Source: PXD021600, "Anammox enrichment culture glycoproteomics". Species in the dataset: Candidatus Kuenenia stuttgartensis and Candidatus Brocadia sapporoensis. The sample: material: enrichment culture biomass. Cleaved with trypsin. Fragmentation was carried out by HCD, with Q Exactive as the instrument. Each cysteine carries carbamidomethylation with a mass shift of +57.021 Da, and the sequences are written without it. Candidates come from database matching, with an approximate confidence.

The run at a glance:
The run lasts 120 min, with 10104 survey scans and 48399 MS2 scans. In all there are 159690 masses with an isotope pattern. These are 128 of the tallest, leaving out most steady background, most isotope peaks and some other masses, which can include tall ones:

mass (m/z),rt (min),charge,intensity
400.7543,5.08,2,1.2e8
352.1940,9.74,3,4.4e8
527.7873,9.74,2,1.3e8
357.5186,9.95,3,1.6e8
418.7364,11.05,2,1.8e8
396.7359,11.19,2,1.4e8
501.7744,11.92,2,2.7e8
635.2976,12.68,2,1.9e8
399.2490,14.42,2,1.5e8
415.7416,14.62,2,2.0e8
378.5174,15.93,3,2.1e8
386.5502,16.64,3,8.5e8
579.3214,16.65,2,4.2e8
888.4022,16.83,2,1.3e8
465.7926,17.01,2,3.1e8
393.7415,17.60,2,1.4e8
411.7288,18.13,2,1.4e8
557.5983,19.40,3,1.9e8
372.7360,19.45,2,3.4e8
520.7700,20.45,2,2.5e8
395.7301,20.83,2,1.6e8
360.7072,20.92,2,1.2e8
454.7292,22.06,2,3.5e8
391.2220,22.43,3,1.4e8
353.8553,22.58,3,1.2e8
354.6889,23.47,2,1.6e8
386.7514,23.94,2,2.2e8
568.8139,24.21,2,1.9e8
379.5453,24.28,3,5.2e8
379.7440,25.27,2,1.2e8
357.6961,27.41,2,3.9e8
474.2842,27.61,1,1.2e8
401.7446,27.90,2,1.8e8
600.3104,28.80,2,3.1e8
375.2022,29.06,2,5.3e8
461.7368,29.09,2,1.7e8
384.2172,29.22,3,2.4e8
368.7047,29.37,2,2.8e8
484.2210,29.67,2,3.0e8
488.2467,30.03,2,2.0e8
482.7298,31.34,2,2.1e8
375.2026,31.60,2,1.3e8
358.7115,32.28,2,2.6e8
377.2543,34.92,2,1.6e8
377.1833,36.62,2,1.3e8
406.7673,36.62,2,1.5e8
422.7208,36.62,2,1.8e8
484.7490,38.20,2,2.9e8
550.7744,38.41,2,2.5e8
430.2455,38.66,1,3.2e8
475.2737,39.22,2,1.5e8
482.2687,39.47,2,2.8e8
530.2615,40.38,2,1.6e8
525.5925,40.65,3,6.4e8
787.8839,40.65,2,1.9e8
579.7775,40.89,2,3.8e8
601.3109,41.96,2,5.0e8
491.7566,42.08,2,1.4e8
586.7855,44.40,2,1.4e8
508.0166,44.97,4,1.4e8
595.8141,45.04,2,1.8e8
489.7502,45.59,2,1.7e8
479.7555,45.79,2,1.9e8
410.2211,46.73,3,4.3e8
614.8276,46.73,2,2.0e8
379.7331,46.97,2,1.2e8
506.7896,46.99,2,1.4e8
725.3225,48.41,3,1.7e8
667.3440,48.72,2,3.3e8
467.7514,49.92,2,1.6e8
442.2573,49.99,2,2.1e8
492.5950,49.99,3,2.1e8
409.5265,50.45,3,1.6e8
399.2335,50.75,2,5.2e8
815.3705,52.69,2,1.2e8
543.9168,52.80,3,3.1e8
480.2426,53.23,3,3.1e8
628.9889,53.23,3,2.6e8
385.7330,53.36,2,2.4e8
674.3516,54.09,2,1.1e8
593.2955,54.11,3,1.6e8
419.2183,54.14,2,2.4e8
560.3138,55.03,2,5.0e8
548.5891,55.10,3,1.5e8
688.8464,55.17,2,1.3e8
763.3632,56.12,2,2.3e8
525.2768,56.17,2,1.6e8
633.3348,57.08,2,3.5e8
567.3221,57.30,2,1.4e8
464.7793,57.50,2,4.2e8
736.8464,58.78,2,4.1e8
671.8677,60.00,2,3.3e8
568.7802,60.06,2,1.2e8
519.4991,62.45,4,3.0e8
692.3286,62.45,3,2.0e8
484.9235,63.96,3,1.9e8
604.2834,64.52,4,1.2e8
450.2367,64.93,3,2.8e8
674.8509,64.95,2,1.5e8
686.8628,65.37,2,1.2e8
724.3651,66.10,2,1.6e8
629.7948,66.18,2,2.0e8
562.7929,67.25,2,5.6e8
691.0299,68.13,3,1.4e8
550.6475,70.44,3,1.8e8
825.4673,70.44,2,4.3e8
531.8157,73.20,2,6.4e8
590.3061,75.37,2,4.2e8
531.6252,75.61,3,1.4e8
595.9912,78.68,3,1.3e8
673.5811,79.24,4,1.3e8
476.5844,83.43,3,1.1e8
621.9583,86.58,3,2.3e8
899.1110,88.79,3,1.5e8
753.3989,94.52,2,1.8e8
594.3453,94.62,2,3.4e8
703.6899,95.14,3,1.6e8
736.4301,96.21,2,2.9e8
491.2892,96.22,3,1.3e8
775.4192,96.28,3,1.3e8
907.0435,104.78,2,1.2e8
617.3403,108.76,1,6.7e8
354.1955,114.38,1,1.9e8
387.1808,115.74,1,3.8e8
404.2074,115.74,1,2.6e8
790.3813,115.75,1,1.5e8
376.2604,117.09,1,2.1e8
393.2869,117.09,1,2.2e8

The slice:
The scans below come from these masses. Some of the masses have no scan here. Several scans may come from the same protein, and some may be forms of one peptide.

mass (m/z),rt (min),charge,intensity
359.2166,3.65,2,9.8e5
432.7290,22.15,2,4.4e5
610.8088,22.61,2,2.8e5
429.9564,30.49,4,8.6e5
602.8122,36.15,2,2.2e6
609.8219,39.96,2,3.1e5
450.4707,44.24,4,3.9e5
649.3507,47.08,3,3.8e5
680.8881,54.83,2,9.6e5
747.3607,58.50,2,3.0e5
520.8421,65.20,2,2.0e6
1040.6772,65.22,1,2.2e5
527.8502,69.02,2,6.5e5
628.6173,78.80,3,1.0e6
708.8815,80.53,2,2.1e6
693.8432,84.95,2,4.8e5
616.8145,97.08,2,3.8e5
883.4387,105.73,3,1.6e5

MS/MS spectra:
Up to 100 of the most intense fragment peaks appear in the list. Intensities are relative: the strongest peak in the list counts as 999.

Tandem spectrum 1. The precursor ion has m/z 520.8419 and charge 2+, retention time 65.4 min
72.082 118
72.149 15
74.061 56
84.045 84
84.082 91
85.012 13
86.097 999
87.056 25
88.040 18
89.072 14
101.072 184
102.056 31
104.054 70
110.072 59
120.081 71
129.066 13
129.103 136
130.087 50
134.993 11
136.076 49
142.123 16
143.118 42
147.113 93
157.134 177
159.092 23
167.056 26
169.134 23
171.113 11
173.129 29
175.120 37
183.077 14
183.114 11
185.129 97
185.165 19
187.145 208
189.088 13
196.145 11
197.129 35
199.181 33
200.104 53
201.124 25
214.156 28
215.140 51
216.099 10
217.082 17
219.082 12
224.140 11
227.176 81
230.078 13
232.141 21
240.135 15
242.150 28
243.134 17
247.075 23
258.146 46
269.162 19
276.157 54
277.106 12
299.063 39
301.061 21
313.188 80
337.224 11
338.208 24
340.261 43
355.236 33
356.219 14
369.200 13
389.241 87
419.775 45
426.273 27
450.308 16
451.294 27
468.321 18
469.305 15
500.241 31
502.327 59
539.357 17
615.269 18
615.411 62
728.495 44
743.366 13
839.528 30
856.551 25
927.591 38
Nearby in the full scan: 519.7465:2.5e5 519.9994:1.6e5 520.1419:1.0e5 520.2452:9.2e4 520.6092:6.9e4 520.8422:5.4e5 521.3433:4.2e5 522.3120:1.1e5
Match: IAQILLLEK (prob. 99%)
From: Protein translocase subunit SecA (secA, Q1PUK6, Kuenenia stuttgartiensis)
Ion assignments:
m/z 84.05: Imm-E-H2O
m/z 84.08: Imm-K-NH3
m/z 86.10: Imm-L/I
m/z 101.07: Imm-Q
m/z 102.06: Imm-E
m/z 129.10: y1-H2O+
m/z 130.09: y1-NH3+
m/z 147.11: y1+
m/z 157.13: a2+
m/z 185.13: b2+
m/z 199.18: internal IL-CO
m/z 200.10: internal AQ
m/z 214.16: internal QI-CO
m/z 215.14: internal LE-CO
m/z 227.18: internal IL
m/z 242.15: internal QI
m/z 243.13: internal LE
m/z 258.15: y2-H2O+
m/z 276.16: y2+
m/z 313.19: b3+
m/z 338.21: internal LLE-H2O
m/z 340.26: internal ILL
m/z 355.24: internal QIL
m/z 356.22: internal LLE
m/z 389.24: y3+
m/z 419.78: y7-H2O++
m/z 426.27: b4+
m/z 468.32: internal QILL
m/z 469.31: internal LLLE
m/z 502.33: y4+
m/z 539.36: b5+
m/z 615.41: y5+
m/z 728.50: y6+
m/z 839.53: y7-NH3+
m/z 856.55: y7+
m/z 927.59: y8+

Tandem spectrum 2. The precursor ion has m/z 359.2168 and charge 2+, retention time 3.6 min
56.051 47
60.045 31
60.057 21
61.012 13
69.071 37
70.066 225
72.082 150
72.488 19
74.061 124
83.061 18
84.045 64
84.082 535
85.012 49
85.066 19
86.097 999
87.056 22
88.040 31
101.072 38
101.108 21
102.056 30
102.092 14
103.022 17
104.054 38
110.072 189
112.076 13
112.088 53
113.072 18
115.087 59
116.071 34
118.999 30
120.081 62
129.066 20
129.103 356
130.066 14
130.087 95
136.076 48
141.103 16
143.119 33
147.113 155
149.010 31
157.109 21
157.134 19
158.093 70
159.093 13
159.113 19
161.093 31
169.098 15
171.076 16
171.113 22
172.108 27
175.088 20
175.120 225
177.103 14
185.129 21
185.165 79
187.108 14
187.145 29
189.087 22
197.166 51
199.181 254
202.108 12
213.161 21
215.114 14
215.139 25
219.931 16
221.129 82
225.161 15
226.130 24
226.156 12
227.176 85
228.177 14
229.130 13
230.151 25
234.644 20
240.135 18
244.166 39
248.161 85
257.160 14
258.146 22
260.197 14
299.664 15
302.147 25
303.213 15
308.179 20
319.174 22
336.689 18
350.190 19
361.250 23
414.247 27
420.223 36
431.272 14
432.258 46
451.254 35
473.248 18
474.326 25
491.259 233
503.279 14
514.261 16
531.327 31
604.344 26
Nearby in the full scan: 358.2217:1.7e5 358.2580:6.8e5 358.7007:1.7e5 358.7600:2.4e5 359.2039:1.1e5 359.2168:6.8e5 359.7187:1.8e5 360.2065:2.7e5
Match: IIATSGR (prob. 98%)
From: Putative ribokinase RbsK (rbsK, Q1PYW4, Kuenenia stuttgartiensis)
Ion assignments:
m/z 60.05: Imm-S
m/z 74.06: Imm-T
m/z 86.10: Imm-L/I
m/z 112.09: Imm-R-NH3
m/z 157.11: y1-H2O+
m/z 158.09: y1-NH3+
m/z 175.12: y1+
m/z 199.18: a2+
m/z 215.11: y2-NH3+
m/z 227.18: b2+
m/z 228.18: b2+ isotope
m/z 302.15: y3-NH3+
m/z 319.17: y3+
m/z 420.22: y4+
m/z 473.25: y5-H2O+
m/z 491.26: y5+
m/z 604.34: y6+

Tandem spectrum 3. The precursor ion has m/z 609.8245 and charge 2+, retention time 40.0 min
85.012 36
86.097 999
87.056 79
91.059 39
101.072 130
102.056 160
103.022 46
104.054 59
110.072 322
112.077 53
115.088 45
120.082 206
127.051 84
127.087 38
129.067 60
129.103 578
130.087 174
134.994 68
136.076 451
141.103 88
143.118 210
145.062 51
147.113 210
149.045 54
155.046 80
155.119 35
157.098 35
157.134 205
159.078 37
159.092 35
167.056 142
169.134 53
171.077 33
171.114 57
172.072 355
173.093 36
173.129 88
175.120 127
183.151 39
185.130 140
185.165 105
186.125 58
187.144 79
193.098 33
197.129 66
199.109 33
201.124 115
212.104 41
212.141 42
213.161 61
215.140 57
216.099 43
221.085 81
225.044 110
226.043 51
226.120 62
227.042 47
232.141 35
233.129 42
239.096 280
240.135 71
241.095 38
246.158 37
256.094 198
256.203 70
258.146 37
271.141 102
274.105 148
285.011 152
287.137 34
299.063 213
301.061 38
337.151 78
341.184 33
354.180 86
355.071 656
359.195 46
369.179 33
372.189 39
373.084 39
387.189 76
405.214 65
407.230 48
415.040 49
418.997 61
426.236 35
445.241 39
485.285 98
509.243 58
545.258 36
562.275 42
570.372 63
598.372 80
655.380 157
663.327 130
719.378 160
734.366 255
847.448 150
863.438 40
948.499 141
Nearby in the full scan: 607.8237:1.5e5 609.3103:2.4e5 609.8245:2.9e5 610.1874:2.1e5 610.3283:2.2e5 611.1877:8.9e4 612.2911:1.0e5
Match: none found

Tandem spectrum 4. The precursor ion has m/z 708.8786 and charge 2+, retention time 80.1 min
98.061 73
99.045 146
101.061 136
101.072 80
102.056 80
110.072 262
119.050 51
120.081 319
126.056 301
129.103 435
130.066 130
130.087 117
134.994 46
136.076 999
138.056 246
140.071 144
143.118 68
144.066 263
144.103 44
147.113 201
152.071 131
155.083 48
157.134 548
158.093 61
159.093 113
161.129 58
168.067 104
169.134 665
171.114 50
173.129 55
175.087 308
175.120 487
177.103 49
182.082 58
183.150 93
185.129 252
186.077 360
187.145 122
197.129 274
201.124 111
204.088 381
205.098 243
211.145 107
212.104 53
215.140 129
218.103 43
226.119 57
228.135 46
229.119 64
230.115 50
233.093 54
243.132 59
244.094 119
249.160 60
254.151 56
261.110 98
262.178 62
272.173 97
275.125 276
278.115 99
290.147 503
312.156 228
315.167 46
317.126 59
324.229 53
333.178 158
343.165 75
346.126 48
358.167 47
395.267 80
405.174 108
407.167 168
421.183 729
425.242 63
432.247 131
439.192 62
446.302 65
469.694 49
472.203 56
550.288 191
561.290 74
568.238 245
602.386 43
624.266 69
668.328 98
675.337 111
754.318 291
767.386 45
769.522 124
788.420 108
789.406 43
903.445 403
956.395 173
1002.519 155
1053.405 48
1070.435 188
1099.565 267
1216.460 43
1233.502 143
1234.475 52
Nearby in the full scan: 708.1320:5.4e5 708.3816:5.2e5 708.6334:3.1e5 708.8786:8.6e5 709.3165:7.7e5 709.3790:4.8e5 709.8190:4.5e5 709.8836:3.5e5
Match: FGIPVDLNEVGEK (prob. 99%)
From: Protein translocase subunit SecA (secA, Q1PUK6, Kuenenia stuttgartiensis)
Ion assignments:
m/z 102.06: Imm-E
m/z 120.08: Imm-F
m/z 129.10: y1-H2O+
m/z 130.09: y1-NH3+
m/z 147.11: y1+
m/z 177.10: a2+
m/z 205.10: b2+
m/z 315.17: y3-H2O+
m/z 333.18: y3+
m/z 432.25: y4+
m/z 550.29: y10++
m/z 561.29: y5+
m/z 675.34: y6+
m/z 788.42: y7+
m/z 903.45: y8+
m/z 1002.52: y9+
m/z 1099.57: y10+

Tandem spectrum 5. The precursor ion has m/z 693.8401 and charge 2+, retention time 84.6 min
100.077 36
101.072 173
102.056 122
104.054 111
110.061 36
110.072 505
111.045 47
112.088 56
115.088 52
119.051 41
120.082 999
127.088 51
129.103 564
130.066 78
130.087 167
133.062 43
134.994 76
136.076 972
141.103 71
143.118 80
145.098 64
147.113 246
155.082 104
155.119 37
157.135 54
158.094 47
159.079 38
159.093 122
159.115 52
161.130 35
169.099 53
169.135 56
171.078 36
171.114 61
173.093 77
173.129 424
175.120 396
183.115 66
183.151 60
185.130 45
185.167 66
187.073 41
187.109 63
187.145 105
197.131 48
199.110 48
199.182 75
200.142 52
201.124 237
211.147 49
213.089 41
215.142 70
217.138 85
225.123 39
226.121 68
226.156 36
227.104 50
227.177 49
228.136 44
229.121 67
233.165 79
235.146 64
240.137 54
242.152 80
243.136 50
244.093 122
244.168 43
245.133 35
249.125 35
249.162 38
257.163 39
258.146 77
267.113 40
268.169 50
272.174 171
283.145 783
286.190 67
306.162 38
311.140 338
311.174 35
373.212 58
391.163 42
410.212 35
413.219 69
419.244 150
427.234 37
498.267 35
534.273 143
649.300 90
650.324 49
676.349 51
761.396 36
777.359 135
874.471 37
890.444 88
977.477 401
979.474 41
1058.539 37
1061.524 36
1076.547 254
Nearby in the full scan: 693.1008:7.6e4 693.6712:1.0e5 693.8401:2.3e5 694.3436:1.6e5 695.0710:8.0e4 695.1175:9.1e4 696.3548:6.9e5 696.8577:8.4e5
Match: FYVSLQDDLMR (prob. 99%)
From: Protein translocase subunit SecA (secA, Q1PUK6, Kuenenia stuttgartiensis)
Ion assignments:
m/z 101.07: Imm-Q
m/z 104.05: Imm-M
m/z 112.09: Imm-R-NH3
m/z 120.08: Imm-F
m/z 136.08: Imm-Y
m/z 158.09: y1-NH3+
m/z 159.12: internal VS-CO
m/z 169.10: internal VS-H2O
m/z 173.13: internal SL-CO
m/z 175.12: y1+
m/z 183.12: internal SL-H2O
m/z 187.11: internal VS
m/z 201.12: internal SL
m/z 217.14: internal LM-CO
m/z 229.12: internal DL
m/z 242.15: internal LQ
m/z 244.09: internal QD
m/z 245.13: internal LM
m/z 283.15: a2+
m/z 306.16: y2+
m/z 311.14: b2+
m/z 410.21: b3+
m/z 419.24: y3+
m/z 534.27: y4+
m/z 649.30: y5+
m/z 777.36: y6+
m/z 890.44: y7+
m/z 977.48: y8+
m/z 1058.54: y9-H2O+
m/z 1076.55: y9+

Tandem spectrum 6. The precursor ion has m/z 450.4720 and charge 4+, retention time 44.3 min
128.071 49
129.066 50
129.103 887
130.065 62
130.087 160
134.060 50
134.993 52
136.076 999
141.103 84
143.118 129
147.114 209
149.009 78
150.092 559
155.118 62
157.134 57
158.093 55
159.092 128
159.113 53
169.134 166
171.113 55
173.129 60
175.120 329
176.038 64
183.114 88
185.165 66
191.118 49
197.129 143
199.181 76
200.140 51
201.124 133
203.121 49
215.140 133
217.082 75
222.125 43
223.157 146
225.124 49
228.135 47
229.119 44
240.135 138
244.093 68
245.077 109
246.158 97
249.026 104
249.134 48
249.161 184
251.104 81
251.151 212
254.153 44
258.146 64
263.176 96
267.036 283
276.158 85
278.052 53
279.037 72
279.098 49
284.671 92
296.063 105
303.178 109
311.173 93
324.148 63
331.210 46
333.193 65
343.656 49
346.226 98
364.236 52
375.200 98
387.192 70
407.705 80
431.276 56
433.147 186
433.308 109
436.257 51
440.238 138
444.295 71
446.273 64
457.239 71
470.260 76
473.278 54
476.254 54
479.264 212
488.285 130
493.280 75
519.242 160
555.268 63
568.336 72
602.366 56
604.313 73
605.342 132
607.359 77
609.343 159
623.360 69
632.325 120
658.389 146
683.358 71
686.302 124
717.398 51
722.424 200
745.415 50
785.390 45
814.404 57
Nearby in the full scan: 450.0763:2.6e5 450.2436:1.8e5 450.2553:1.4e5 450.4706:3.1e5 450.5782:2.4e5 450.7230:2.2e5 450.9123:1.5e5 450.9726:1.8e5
Match: HLLDYDEVMDHQRK (prob. 99%)
From: Protein translocase subunit SecA (secA, Q1PUK6, Kuenenia stuttgartiensis)
Ion assignments:
m/z 129.10: y1-H2O+
m/z 130.09: y1-NH3+
m/z 136.08: Imm-Y
m/z 147.11: y1+
m/z 223.16: a2+
m/z 240.14: b4++
m/z 251.15: b2+
m/z 276.16: y4-NH3++
m/z 284.67: y4++
m/z 346.23: b3-H2O+
m/z 364.24: b3+
m/z 407.71: y6++
m/z 431.28: y3+
m/z 457.24: y7++
m/z 479.26: b4+
m/z 568.34: y4+
m/z 683.36: y5+
m/z 814.40: y6+

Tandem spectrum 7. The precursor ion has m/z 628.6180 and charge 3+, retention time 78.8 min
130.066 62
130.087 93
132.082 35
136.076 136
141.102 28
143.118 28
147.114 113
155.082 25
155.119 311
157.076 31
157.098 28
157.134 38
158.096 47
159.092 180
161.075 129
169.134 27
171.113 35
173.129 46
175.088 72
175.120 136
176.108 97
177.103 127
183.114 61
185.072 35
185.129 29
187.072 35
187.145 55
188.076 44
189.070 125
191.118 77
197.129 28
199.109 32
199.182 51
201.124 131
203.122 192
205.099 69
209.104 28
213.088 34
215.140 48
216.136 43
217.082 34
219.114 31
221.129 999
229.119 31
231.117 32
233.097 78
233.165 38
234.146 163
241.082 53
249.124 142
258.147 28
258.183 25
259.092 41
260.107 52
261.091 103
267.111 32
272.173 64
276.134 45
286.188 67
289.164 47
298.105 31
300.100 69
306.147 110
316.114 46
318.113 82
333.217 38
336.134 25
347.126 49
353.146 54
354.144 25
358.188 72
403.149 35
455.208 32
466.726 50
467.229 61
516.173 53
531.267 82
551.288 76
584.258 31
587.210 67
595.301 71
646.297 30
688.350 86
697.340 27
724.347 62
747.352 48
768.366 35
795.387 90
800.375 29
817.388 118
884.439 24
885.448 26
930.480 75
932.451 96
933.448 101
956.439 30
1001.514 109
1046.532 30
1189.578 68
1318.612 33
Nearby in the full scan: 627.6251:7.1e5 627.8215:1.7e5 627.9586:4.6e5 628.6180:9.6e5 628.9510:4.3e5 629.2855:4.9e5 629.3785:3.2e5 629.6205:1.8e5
Match: TFGMEEGMAIEHSMVSK (prob. 99%)
From: Protein translocase subunit SecA (secA, Q1PUK6, Kuenenia stuttgartiensis)
Ion assignments:
m/z 130.09: y1-NH3+
m/z 147.11: y1+
m/z 216.14: y2-H2O+
m/z 221.13: a2+
m/z 231.12: b2-H2O+
m/z 234.15: y2+
m/z 249.12: b2+
m/z 260.11: internal GMA
m/z 298.11: internal EEG-H2O
m/z 306.15: b3+
m/z 316.11: internal EEG
m/z 318.11: internal GME
m/z 333.22: y3+
m/z 336.13: internal EHS-H2O
m/z 354.14: internal EHS
m/z 455.21: internal HSMV
m/z 467.23: internal IEHS
m/z 551.29: y5+
m/z 688.35: y6+
m/z 817.39: y7+
m/z 930.48: y8+
m/z 1001.51: y9+
m/z 1189.58: y11+
m/z 1318.61: y12+
Another precursor seems to contribute: VM(ox)WDTDAIHAEAFAMR, charge 3, m/z 627.29; its peaks: y1+ 175.12, y5+ 595.30, y6+ 724.35, y7+ 795.39, y8+ 932.45

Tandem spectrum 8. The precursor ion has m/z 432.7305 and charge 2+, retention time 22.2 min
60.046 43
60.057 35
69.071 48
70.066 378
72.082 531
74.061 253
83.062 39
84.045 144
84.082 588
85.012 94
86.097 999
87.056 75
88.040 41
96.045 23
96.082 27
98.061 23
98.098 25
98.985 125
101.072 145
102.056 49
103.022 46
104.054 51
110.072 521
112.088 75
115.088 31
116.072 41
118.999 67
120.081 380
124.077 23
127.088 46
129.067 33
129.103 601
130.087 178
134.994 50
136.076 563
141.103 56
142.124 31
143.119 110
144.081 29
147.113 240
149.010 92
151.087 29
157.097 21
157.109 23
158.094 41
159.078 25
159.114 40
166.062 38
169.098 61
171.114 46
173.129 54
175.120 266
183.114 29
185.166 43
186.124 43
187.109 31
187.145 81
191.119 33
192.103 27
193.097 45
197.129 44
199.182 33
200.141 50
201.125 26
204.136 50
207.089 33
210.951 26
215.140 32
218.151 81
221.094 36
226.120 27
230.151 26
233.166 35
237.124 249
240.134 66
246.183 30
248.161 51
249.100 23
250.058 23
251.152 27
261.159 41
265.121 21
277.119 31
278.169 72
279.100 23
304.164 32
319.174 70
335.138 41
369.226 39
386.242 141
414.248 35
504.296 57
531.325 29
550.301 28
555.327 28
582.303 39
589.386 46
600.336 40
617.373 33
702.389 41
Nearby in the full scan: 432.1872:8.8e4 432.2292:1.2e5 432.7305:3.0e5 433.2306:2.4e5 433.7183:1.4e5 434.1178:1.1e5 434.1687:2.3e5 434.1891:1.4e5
Match: TYDVPAAK (prob. 90%)
From: Putative ribokinase RbsK (rbsK, Q1PYW4, Kuenenia stuttgartiensis)
Ion assignments:
m/z 70.07: Imm-P
m/z 72.08: Imm-V
m/z 74.06: a1+
m/z 84.08: Imm-K-NH3
m/z 88.04: Imm-D
m/z 129.10: y1-H2O+
m/z 130.09: y1-NH3+
m/z 136.08: Imm-Y
m/z 147.11: y1+
m/z 200.14: y2-H2O+
m/z 201.13: y2-NH3+
m/z 218.15: y2+
m/z 237.12: a2+
m/z 240.13: internal PAA
m/z 265.12: b2+
m/z 386.24: y4+
m/z 600.34: y6+

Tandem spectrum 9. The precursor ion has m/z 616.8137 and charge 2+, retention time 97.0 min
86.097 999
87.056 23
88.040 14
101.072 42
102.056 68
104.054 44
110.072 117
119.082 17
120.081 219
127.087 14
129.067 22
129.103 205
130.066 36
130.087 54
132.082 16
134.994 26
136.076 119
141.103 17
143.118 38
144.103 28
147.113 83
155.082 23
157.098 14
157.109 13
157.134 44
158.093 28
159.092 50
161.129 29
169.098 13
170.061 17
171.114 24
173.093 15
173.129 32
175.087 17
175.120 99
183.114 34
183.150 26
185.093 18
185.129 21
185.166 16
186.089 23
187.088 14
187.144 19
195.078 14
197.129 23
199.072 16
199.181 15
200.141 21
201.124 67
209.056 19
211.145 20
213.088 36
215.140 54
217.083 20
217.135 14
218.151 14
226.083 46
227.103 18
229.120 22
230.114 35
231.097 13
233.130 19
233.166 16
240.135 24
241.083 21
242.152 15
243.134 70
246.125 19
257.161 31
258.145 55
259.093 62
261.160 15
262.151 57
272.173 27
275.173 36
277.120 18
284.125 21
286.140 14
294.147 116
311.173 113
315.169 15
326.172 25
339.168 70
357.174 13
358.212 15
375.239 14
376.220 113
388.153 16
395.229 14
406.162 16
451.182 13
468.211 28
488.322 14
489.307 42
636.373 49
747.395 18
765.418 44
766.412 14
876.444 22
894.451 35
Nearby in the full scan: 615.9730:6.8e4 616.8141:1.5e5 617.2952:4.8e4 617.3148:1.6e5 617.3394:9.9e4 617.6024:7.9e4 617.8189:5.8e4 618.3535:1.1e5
Match: (pyro)-QNIEEFLTQK (prob. 99%)
From: Protein translocase subunit SecA (secA, Q1PUK6, Kuenenia stuttgartiensis)
Ion assignments:
m/z 86.10: Imm-L/I
m/z 87.06: Imm-N
m/z 101.07: Imm-Q
m/z 102.06: Imm-E
m/z 120.08: Imm-F
m/z 129.10: y1-H2O+
m/z 130.09: y1-NH3+
m/z 147.11: y1+
m/z 187.14: internal LT-CO
m/z 197.13: internal LT-H2O
m/z 209.06: b2-NH3+
m/z 215.14: internal LT
m/z 226.08: b2+
m/z 230.11: internal TQ
m/z 231.10: internal EE-CO
m/z 233.17: internal FL-CO
m/z 241.08: internal EE-H2O
m/z 243.13: internal IE
m/z 257.16: y2-H2O+
m/z 258.15: y2-NH3+
m/z 259.09: internal EE
m/z 261.16: internal FL
m/z 275.17: y2+
m/z 277.12: internal EF
m/z 311.17: a3+
m/z 339.17: b3+
m/z 358.21: y3-H2O+
m/z 376.22: y3+
m/z 388.15: internal EEF-H2O
m/z 406.16: internal EEF
m/z 451.18: b4-NH3+
m/z 468.21: b4+
m/z 489.31: y4+
m/z 636.37: y5+
m/z 765.42: y6+
m/z 876.44: y7-H2O+

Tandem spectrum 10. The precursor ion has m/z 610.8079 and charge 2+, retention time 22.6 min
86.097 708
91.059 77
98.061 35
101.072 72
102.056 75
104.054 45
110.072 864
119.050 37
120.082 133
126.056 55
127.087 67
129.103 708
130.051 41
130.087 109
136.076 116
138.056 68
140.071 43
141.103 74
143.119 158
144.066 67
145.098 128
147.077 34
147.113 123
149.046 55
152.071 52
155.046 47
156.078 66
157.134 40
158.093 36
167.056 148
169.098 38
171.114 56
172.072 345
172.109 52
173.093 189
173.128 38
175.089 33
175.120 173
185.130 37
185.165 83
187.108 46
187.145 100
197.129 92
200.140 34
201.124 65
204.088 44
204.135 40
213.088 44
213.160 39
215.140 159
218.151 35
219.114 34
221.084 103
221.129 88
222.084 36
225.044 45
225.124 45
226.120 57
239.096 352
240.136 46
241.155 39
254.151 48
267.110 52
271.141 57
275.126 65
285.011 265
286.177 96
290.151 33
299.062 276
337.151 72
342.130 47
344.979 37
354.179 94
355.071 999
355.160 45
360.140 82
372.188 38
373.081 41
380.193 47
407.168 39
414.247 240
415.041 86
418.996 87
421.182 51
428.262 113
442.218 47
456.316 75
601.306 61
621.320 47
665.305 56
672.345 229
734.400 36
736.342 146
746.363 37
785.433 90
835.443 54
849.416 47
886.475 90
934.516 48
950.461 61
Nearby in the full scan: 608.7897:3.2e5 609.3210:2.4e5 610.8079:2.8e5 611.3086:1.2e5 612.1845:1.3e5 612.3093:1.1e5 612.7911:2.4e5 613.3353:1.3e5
Match: GNVTIATNM(ox)AGR (prob. 99%)
From: Protein translocase subunit SecA (secA, Q1PUK6, Kuenenia stuttgartiensis)
Ion assignments:
m/z 86.10: Imm-L/I
m/z 104.05: Imm-M
m/z 155.05: b2-NH3+
m/z 158.09: y1-NH3+
m/z 172.07: b2+
m/z 175.12: y1+
m/z 271.14: b3+
m/z 354.18: b4-H2O+
m/z 355.16: b4-NH3+
m/z 372.19: b4+
m/z 601.31: y6-CH4SO+
m/z 665.31: y6+
m/z 672.35: y7-CH4SO+
m/z 736.34: y7+
m/z 785.43: y8-CH4SO+
m/z 849.42: y8+
m/z 886.48: y9-CH4SO+

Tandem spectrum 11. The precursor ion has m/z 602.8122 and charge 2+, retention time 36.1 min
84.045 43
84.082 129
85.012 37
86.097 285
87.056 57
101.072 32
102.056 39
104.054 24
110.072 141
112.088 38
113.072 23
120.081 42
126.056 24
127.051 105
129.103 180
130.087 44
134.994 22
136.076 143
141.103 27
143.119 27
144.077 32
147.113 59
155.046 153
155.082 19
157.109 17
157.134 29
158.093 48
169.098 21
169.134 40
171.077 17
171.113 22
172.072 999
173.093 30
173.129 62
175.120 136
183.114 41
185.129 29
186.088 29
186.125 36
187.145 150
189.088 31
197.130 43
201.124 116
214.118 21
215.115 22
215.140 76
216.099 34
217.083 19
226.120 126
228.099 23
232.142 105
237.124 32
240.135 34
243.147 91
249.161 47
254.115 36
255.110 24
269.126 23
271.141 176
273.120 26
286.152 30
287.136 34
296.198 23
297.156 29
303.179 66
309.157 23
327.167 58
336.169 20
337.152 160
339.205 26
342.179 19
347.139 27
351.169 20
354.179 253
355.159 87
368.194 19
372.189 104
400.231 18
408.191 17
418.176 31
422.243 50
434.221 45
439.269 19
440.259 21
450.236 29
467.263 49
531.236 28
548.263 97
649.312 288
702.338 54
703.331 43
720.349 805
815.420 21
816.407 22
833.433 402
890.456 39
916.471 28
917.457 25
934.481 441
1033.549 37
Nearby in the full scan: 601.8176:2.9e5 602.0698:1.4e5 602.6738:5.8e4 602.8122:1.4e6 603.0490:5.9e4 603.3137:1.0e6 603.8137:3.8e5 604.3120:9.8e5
Against scan 10, the neutral mass is about 15.99 Da lighter. Shared peaks include scan 10's b2+, b3+, b4+ and y1+. Moved by the same mass: scan 10's y6+ to 649.31, y7+ to 720.35, y8+ to 833.43.
Match: GNVTIATNMAGR (prob. 99%)
From: Protein translocase subunit SecA (secA, Q1PUK6, Kuenenia stuttgartiensis)
Ion assignments:
m/z 86.10: Imm-L/I
m/z 87.06: Imm-N
m/z 104.05: Imm-M
m/z 112.09: Imm-R-NH3
m/z 144.08: a2+
m/z 155.05: b2-NH3+
m/z 155.08: internal AT-H2O
m/z 157.11: y1-H2O+
m/z 157.13: internal IA-CO
m/z 158.09: y1-NH3+
m/z 172.07: b2+
m/z 173.09: internal AT
m/z 173.13: internal VT-CO
m/z 175.12: y1+
m/z 183.11: internal VT-H2O
m/z 185.13: internal IA
m/z 186.13: internal NV-CO
m/z 187.15: internal TI-CO
m/z 197.13: internal TI-H2O
m/z 201.12: internal VT
m/z 214.12: internal NV
m/z 215.12: y2-NH3+
m/z 215.14: internal TI
m/z 216.10: internal TN
m/z 232.14: y2+
m/z 243.15: a3+
m/z 254.12: b3-NH3+
m/z 269.13: internal ATN-H2O
m/z 271.14: b3+
m/z 286.15: y3-NH3+
m/z 287.14: internal ATN
m/z 303.18: y3+
m/z 347.14: internal TNM
m/z 354.18: b4-H2O+
m/z 355.16: b4-NH3+
m/z 372.19: b4+
m/z 418.18: internal ATNM
m/z 434.22: y4+
m/z 467.26: b5-H2O+
m/z 531.24: y5-NH3+
m/z 548.26: y5+
m/z 649.31: y6+
m/z 702.34: y7-H2O+
m/z 720.35: y7+
m/z 815.42: y8-H2O+
m/z 816.41: y8-NH3+
m/z 833.43: y8+
m/z 916.47: y9-H2O+
m/z 917.46: y9-NH3+
m/z 934.48: y9+
m/z 1033.55: y10+

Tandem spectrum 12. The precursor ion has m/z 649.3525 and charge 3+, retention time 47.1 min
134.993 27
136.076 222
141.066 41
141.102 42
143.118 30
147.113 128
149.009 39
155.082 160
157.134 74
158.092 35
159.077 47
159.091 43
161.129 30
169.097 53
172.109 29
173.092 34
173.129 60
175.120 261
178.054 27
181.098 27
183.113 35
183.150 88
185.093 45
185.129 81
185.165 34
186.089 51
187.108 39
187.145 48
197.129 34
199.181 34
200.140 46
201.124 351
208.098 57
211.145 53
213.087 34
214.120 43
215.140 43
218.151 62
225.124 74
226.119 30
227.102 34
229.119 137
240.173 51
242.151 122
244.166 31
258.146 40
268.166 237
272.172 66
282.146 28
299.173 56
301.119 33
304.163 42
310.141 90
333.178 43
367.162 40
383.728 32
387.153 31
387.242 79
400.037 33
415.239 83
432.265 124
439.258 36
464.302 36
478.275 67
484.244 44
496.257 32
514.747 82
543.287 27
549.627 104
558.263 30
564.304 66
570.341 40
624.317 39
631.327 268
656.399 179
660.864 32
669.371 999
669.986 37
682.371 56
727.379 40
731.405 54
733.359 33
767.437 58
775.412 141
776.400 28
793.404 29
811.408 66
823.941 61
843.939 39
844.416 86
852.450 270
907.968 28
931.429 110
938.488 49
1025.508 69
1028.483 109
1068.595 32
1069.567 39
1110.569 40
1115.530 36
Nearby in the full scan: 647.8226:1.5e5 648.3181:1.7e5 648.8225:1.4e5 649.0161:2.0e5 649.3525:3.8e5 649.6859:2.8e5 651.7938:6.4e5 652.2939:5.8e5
Match: IQGPPDPITAPVRENNAR at M+1 (prob. 90%)
From: Protein translocase subunit SecA (secA, Q1PUK6, Kuenenia stuttgartiensis)
Ion assignments:
m/z 158.09: y1-NH3+
m/z 175.12: y1+
m/z 225.12: b2-NH3+
m/z 242.15: b2+
m/z 268.17: internal APV
m/z 282.15: b3-NH3+
m/z 299.17: b3+
m/z 310.14: internal PPD
m/z 367.16: internal GPPD
m/z 549.63: y15+++
m/z 564.30: y10++
m/z 660.86: y12-NH3++
m/z 669.37: y12++
m/z 775.41: y14++
m/z 823.94: y15++
m/z 843.94: y16-NH3++
m/z 852.45: y16++
m/z 907.97: y17-NH3++
m/z 938.49: y8-NH3+
m/z 1069.57: b11-H2O+
m/z 1110.57: y10-NH3+

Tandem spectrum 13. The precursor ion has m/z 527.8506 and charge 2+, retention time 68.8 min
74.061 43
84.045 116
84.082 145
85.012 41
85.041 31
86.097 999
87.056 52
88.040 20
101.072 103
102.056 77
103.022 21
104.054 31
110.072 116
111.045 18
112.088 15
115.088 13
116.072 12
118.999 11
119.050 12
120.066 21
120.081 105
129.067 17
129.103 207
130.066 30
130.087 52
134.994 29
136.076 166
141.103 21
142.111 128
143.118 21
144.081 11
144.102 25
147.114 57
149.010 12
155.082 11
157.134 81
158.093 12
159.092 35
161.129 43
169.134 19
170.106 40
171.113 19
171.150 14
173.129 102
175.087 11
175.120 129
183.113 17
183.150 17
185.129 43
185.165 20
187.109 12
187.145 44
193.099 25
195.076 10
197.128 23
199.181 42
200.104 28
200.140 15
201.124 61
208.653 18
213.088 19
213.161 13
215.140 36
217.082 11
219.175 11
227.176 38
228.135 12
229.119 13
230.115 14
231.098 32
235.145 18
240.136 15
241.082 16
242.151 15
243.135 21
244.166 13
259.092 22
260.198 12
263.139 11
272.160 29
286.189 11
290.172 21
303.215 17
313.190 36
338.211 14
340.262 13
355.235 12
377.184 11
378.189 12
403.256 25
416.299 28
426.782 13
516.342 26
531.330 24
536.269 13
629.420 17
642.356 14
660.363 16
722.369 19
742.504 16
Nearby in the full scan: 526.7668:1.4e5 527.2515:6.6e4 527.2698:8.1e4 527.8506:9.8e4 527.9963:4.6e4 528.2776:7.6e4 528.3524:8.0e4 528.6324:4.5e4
Compared with scan 1, the neutral mass is about 14.02 Da heavier. Recurring here: that scan's b2+, b3+ and y1+. Moved by the same mass: that scan's y2+ to 290.17, y3+ to 403.26, y4+ to 516.34, y5+ to 629.42, y6+ to 742.50.
Match: IAQILLLE(me)K (prob. 75%)
From: Protein translocase subunit SecA (secA, Q1PUK6, Kuenenia stuttgartiensis), if the peptide is right
Ion assignments:
m/z 84.05: Imm-Q-NH3
m/z 84.08: Imm-K-NH3
m/z 86.10: Imm-L/I
m/z 101.07: Imm-Q
m/z 129.10: y1-H2O+
m/z 130.09: y1-NH3+
m/z 147.11: y1+
m/z 157.13: a2+
m/z 185.13: b2+
m/z 272.16: y2-H2O+
m/z 290.17: y2+
m/z 313.19: b3+
m/z 340.26: internal ILL
m/z 355.24: internal QIL
m/z 403.26: y3+
m/z 426.78: y7-H2O++
m/z 516.34: y4+
m/z 629.42: y5+
m/z 742.50: y6+

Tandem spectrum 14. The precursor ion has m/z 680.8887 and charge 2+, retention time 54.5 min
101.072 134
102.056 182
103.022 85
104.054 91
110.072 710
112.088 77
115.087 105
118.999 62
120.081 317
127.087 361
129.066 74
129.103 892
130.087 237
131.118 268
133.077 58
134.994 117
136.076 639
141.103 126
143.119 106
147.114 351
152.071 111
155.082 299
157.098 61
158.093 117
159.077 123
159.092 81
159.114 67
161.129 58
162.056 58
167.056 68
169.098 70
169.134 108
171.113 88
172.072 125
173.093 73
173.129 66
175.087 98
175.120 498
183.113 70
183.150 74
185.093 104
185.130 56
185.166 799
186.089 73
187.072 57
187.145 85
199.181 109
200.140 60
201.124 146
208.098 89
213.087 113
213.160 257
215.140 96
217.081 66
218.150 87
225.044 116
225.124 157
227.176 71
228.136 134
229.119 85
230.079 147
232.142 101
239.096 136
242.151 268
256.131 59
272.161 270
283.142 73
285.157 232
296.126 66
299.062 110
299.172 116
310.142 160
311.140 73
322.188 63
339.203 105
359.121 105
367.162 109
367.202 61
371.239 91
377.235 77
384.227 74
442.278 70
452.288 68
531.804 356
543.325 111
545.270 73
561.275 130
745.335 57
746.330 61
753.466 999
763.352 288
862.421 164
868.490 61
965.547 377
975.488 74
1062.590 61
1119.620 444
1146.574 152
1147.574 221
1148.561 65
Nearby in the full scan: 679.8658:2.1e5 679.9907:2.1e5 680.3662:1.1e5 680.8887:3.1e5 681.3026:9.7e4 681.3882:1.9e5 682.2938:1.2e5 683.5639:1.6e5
Match: IQGPPDPITAPVR (prob. 99%)
From: Protein translocase subunit SecA (secA, Q1PUK6, Kuenenia stuttgartiensis)
Ion assignments:
m/z 101.07: Imm-Q
m/z 112.09: Imm-R-NH3
m/z 158.09: y1-NH3+
m/z 175.12: y1+
m/z 225.12: b2-NH3+
m/z 242.15: b2+
m/z 283.14: internal QGP
m/z 299.17: b3+
m/z 310.14: internal PPD
m/z 367.16: internal GPPD
m/z 371.24: y3+
m/z 377.24: y7++
m/z 442.28: y4+
m/z 531.80: y10++
m/z 543.33: y5+
m/z 753.47: y7+
m/z 868.49: y8+
m/z 965.55: y9+
m/z 1062.59: y10+
m/z 1119.62: y11+

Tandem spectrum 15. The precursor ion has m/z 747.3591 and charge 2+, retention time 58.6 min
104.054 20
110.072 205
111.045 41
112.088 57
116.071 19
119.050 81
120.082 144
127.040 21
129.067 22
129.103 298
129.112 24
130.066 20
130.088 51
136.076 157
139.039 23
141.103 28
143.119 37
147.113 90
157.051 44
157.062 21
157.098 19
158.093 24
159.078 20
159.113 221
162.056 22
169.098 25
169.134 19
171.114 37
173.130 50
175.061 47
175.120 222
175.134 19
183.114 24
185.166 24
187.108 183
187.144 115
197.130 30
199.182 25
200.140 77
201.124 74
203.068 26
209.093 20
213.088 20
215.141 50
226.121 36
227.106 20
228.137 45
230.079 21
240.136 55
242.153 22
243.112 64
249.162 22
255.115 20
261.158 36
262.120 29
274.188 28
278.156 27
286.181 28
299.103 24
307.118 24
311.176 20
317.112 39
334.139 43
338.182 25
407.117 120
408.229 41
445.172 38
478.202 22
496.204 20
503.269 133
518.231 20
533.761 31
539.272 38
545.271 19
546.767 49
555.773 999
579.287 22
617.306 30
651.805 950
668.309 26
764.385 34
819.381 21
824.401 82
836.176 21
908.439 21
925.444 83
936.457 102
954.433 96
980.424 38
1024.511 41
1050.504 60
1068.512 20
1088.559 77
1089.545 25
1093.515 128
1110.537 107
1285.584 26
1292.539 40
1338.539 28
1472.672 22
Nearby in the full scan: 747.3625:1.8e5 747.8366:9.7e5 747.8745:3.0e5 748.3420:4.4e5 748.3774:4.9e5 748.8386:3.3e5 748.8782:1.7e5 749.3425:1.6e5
Match: SDNQITAFNPGAMK (prob. 90%)
From: Putative ribokinase RbsK (rbsK, Q1PYW4, Kuenenia stuttgartiensis)
Ion assignments:
m/z 104.05: Imm-M
m/z 120.08: Imm-F
m/z 129.10: y1-H2O+
m/z 130.09: y1-NH3+
m/z 147.11: y1+
m/z 203.07: b2+
m/z 278.16: y2+
m/z 299.10: b3-H2O+
m/z 317.11: b3+
m/z 445.17: b4+
m/z 503.27: y5+
m/z 617.31: y6+
m/z 764.39: y7+

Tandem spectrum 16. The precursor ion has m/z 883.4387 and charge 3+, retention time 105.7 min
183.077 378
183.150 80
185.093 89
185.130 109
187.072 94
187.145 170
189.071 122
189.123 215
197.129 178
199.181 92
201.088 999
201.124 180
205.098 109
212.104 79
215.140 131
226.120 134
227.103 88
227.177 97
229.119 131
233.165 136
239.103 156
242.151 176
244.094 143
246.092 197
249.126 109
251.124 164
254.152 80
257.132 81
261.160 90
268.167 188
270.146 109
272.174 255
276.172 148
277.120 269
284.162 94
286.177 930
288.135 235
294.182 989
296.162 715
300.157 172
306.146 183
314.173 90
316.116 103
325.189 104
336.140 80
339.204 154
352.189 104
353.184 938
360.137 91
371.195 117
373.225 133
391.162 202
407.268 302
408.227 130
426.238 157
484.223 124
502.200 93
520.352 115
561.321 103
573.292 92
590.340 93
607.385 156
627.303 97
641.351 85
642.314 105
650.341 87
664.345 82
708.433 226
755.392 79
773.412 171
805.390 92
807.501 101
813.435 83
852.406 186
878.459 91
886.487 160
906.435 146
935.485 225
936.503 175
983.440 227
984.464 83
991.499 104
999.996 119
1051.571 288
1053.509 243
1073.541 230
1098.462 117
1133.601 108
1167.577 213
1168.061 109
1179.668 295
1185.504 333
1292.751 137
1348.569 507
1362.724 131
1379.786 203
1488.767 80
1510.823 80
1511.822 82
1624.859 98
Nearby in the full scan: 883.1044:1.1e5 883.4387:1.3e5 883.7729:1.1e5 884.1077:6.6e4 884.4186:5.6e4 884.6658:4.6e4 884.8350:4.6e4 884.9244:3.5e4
Match: EALGMFENMNMSIKDEVTSLIFK at M+1 (prob. 99%)
From: Protein translocase subunit SecA (secA, Q1PUK6, Kuenenia stuttgartiensis)
Ion assignments:
m/z 183.08: b2-H2O+
m/z 185.13: internal AL
m/z 189.07: internal GM
m/z 199.18: internal LI-CO
m/z 201.09: b2+
m/z 201.12: internal SI
m/z 227.18: internal LI
m/z 229.12: internal EV
m/z 233.17: internal IF-CO
m/z 242.15: internal ALG
m/z 244.09: internal EN
m/z 246.09: internal NM
m/z 249.13: internal FE-CO
m/z 261.16: internal IF
m/z 276.17: y2-H2O+
m/z 277.12: internal FE
m/z 286.18: a3+
m/z 294.18: y2+
m/z 296.16: b3-H2O+
m/z 314.17: b3+
m/z 336.14: internal GMF
m/z 353.18: b4-H2O+
m/z 360.14: internal NMN
m/z 371.20: b4+
m/z 391.16: internal FEN
m/z 407.27: y3+
m/z 484.22: b5-H2O+
m/z 520.35: y4+
m/z 590.34: y10++
m/z 607.39: y5+
m/z 708.43: y6+
m/z 807.50: y7+
m/z 878.46: y15++
m/z 935.49: y16++
m/z 1000.00: y17++
m/z 1051.57: y9+
m/z 1073.54: y18++
m/z 1167.58: y20++
m/z 1179.67: y10+
m/z 1292.75: y11+
m/z 1379.79: y12+
m/z 1510.82: y13+
m/z 1511.82: y13+ isotope
m/z 1624.86: y14+

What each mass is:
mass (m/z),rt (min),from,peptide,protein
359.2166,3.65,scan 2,IIATSGR,rbsK
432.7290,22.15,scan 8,TYDVPAAK,rbsK
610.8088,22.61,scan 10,GNVTIATNM(ox)AGR,secA
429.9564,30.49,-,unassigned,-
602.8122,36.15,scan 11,GNVTIATNMAGR,secA
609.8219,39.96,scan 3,unassigned,-
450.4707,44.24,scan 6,HLLDYDEVMDHQRK,secA
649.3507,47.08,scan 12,IQGPPDPITAPVRENNAR at M+1,secA
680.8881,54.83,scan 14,IQGPPDPITAPVR,secA
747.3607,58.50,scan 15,SDNQITAFNPGAMK,rbsK
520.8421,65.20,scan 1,IAQILLLEK,secA
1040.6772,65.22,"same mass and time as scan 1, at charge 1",IAQILLLEK,secA
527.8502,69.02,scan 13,IAQILLLE(me)K (uncertain),"secA, if the peptide is right"
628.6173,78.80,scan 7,TFGMEEGMAIEHSMVSK,secA
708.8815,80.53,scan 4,FGIPVDLNEVGEK,secA
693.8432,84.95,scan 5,FYVSLQDDLMR,secA
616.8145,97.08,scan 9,(pyro)-QNIEEFLTQK,secA
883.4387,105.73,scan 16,EALGMFENMNMSIKDEVTSLIFK at M+1,secA

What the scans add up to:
- Scans 1, 4, 5, 6, 7, 9, 10, 11, 12, 14 and 16: 10 peptides of Protein translocase subunit SecA (secA, Q1PUK6, Kuenenia stuttgartiensis). These scans cover residues 488-499, 547-557, 570-586, 605-618, 685-697, 700-709, 729-737, 773-795 and 824-841 of its 880 residues. Scan 13 may belong here too.
- Scans 2, 8 and 15: 3 peptides of Putative ribokinase RbsK (rbsK, Q1PYW4, Kuenenia stuttgartiensis). These scans cover residues 66-72, 109-122 and 238-245 of its 316 residues.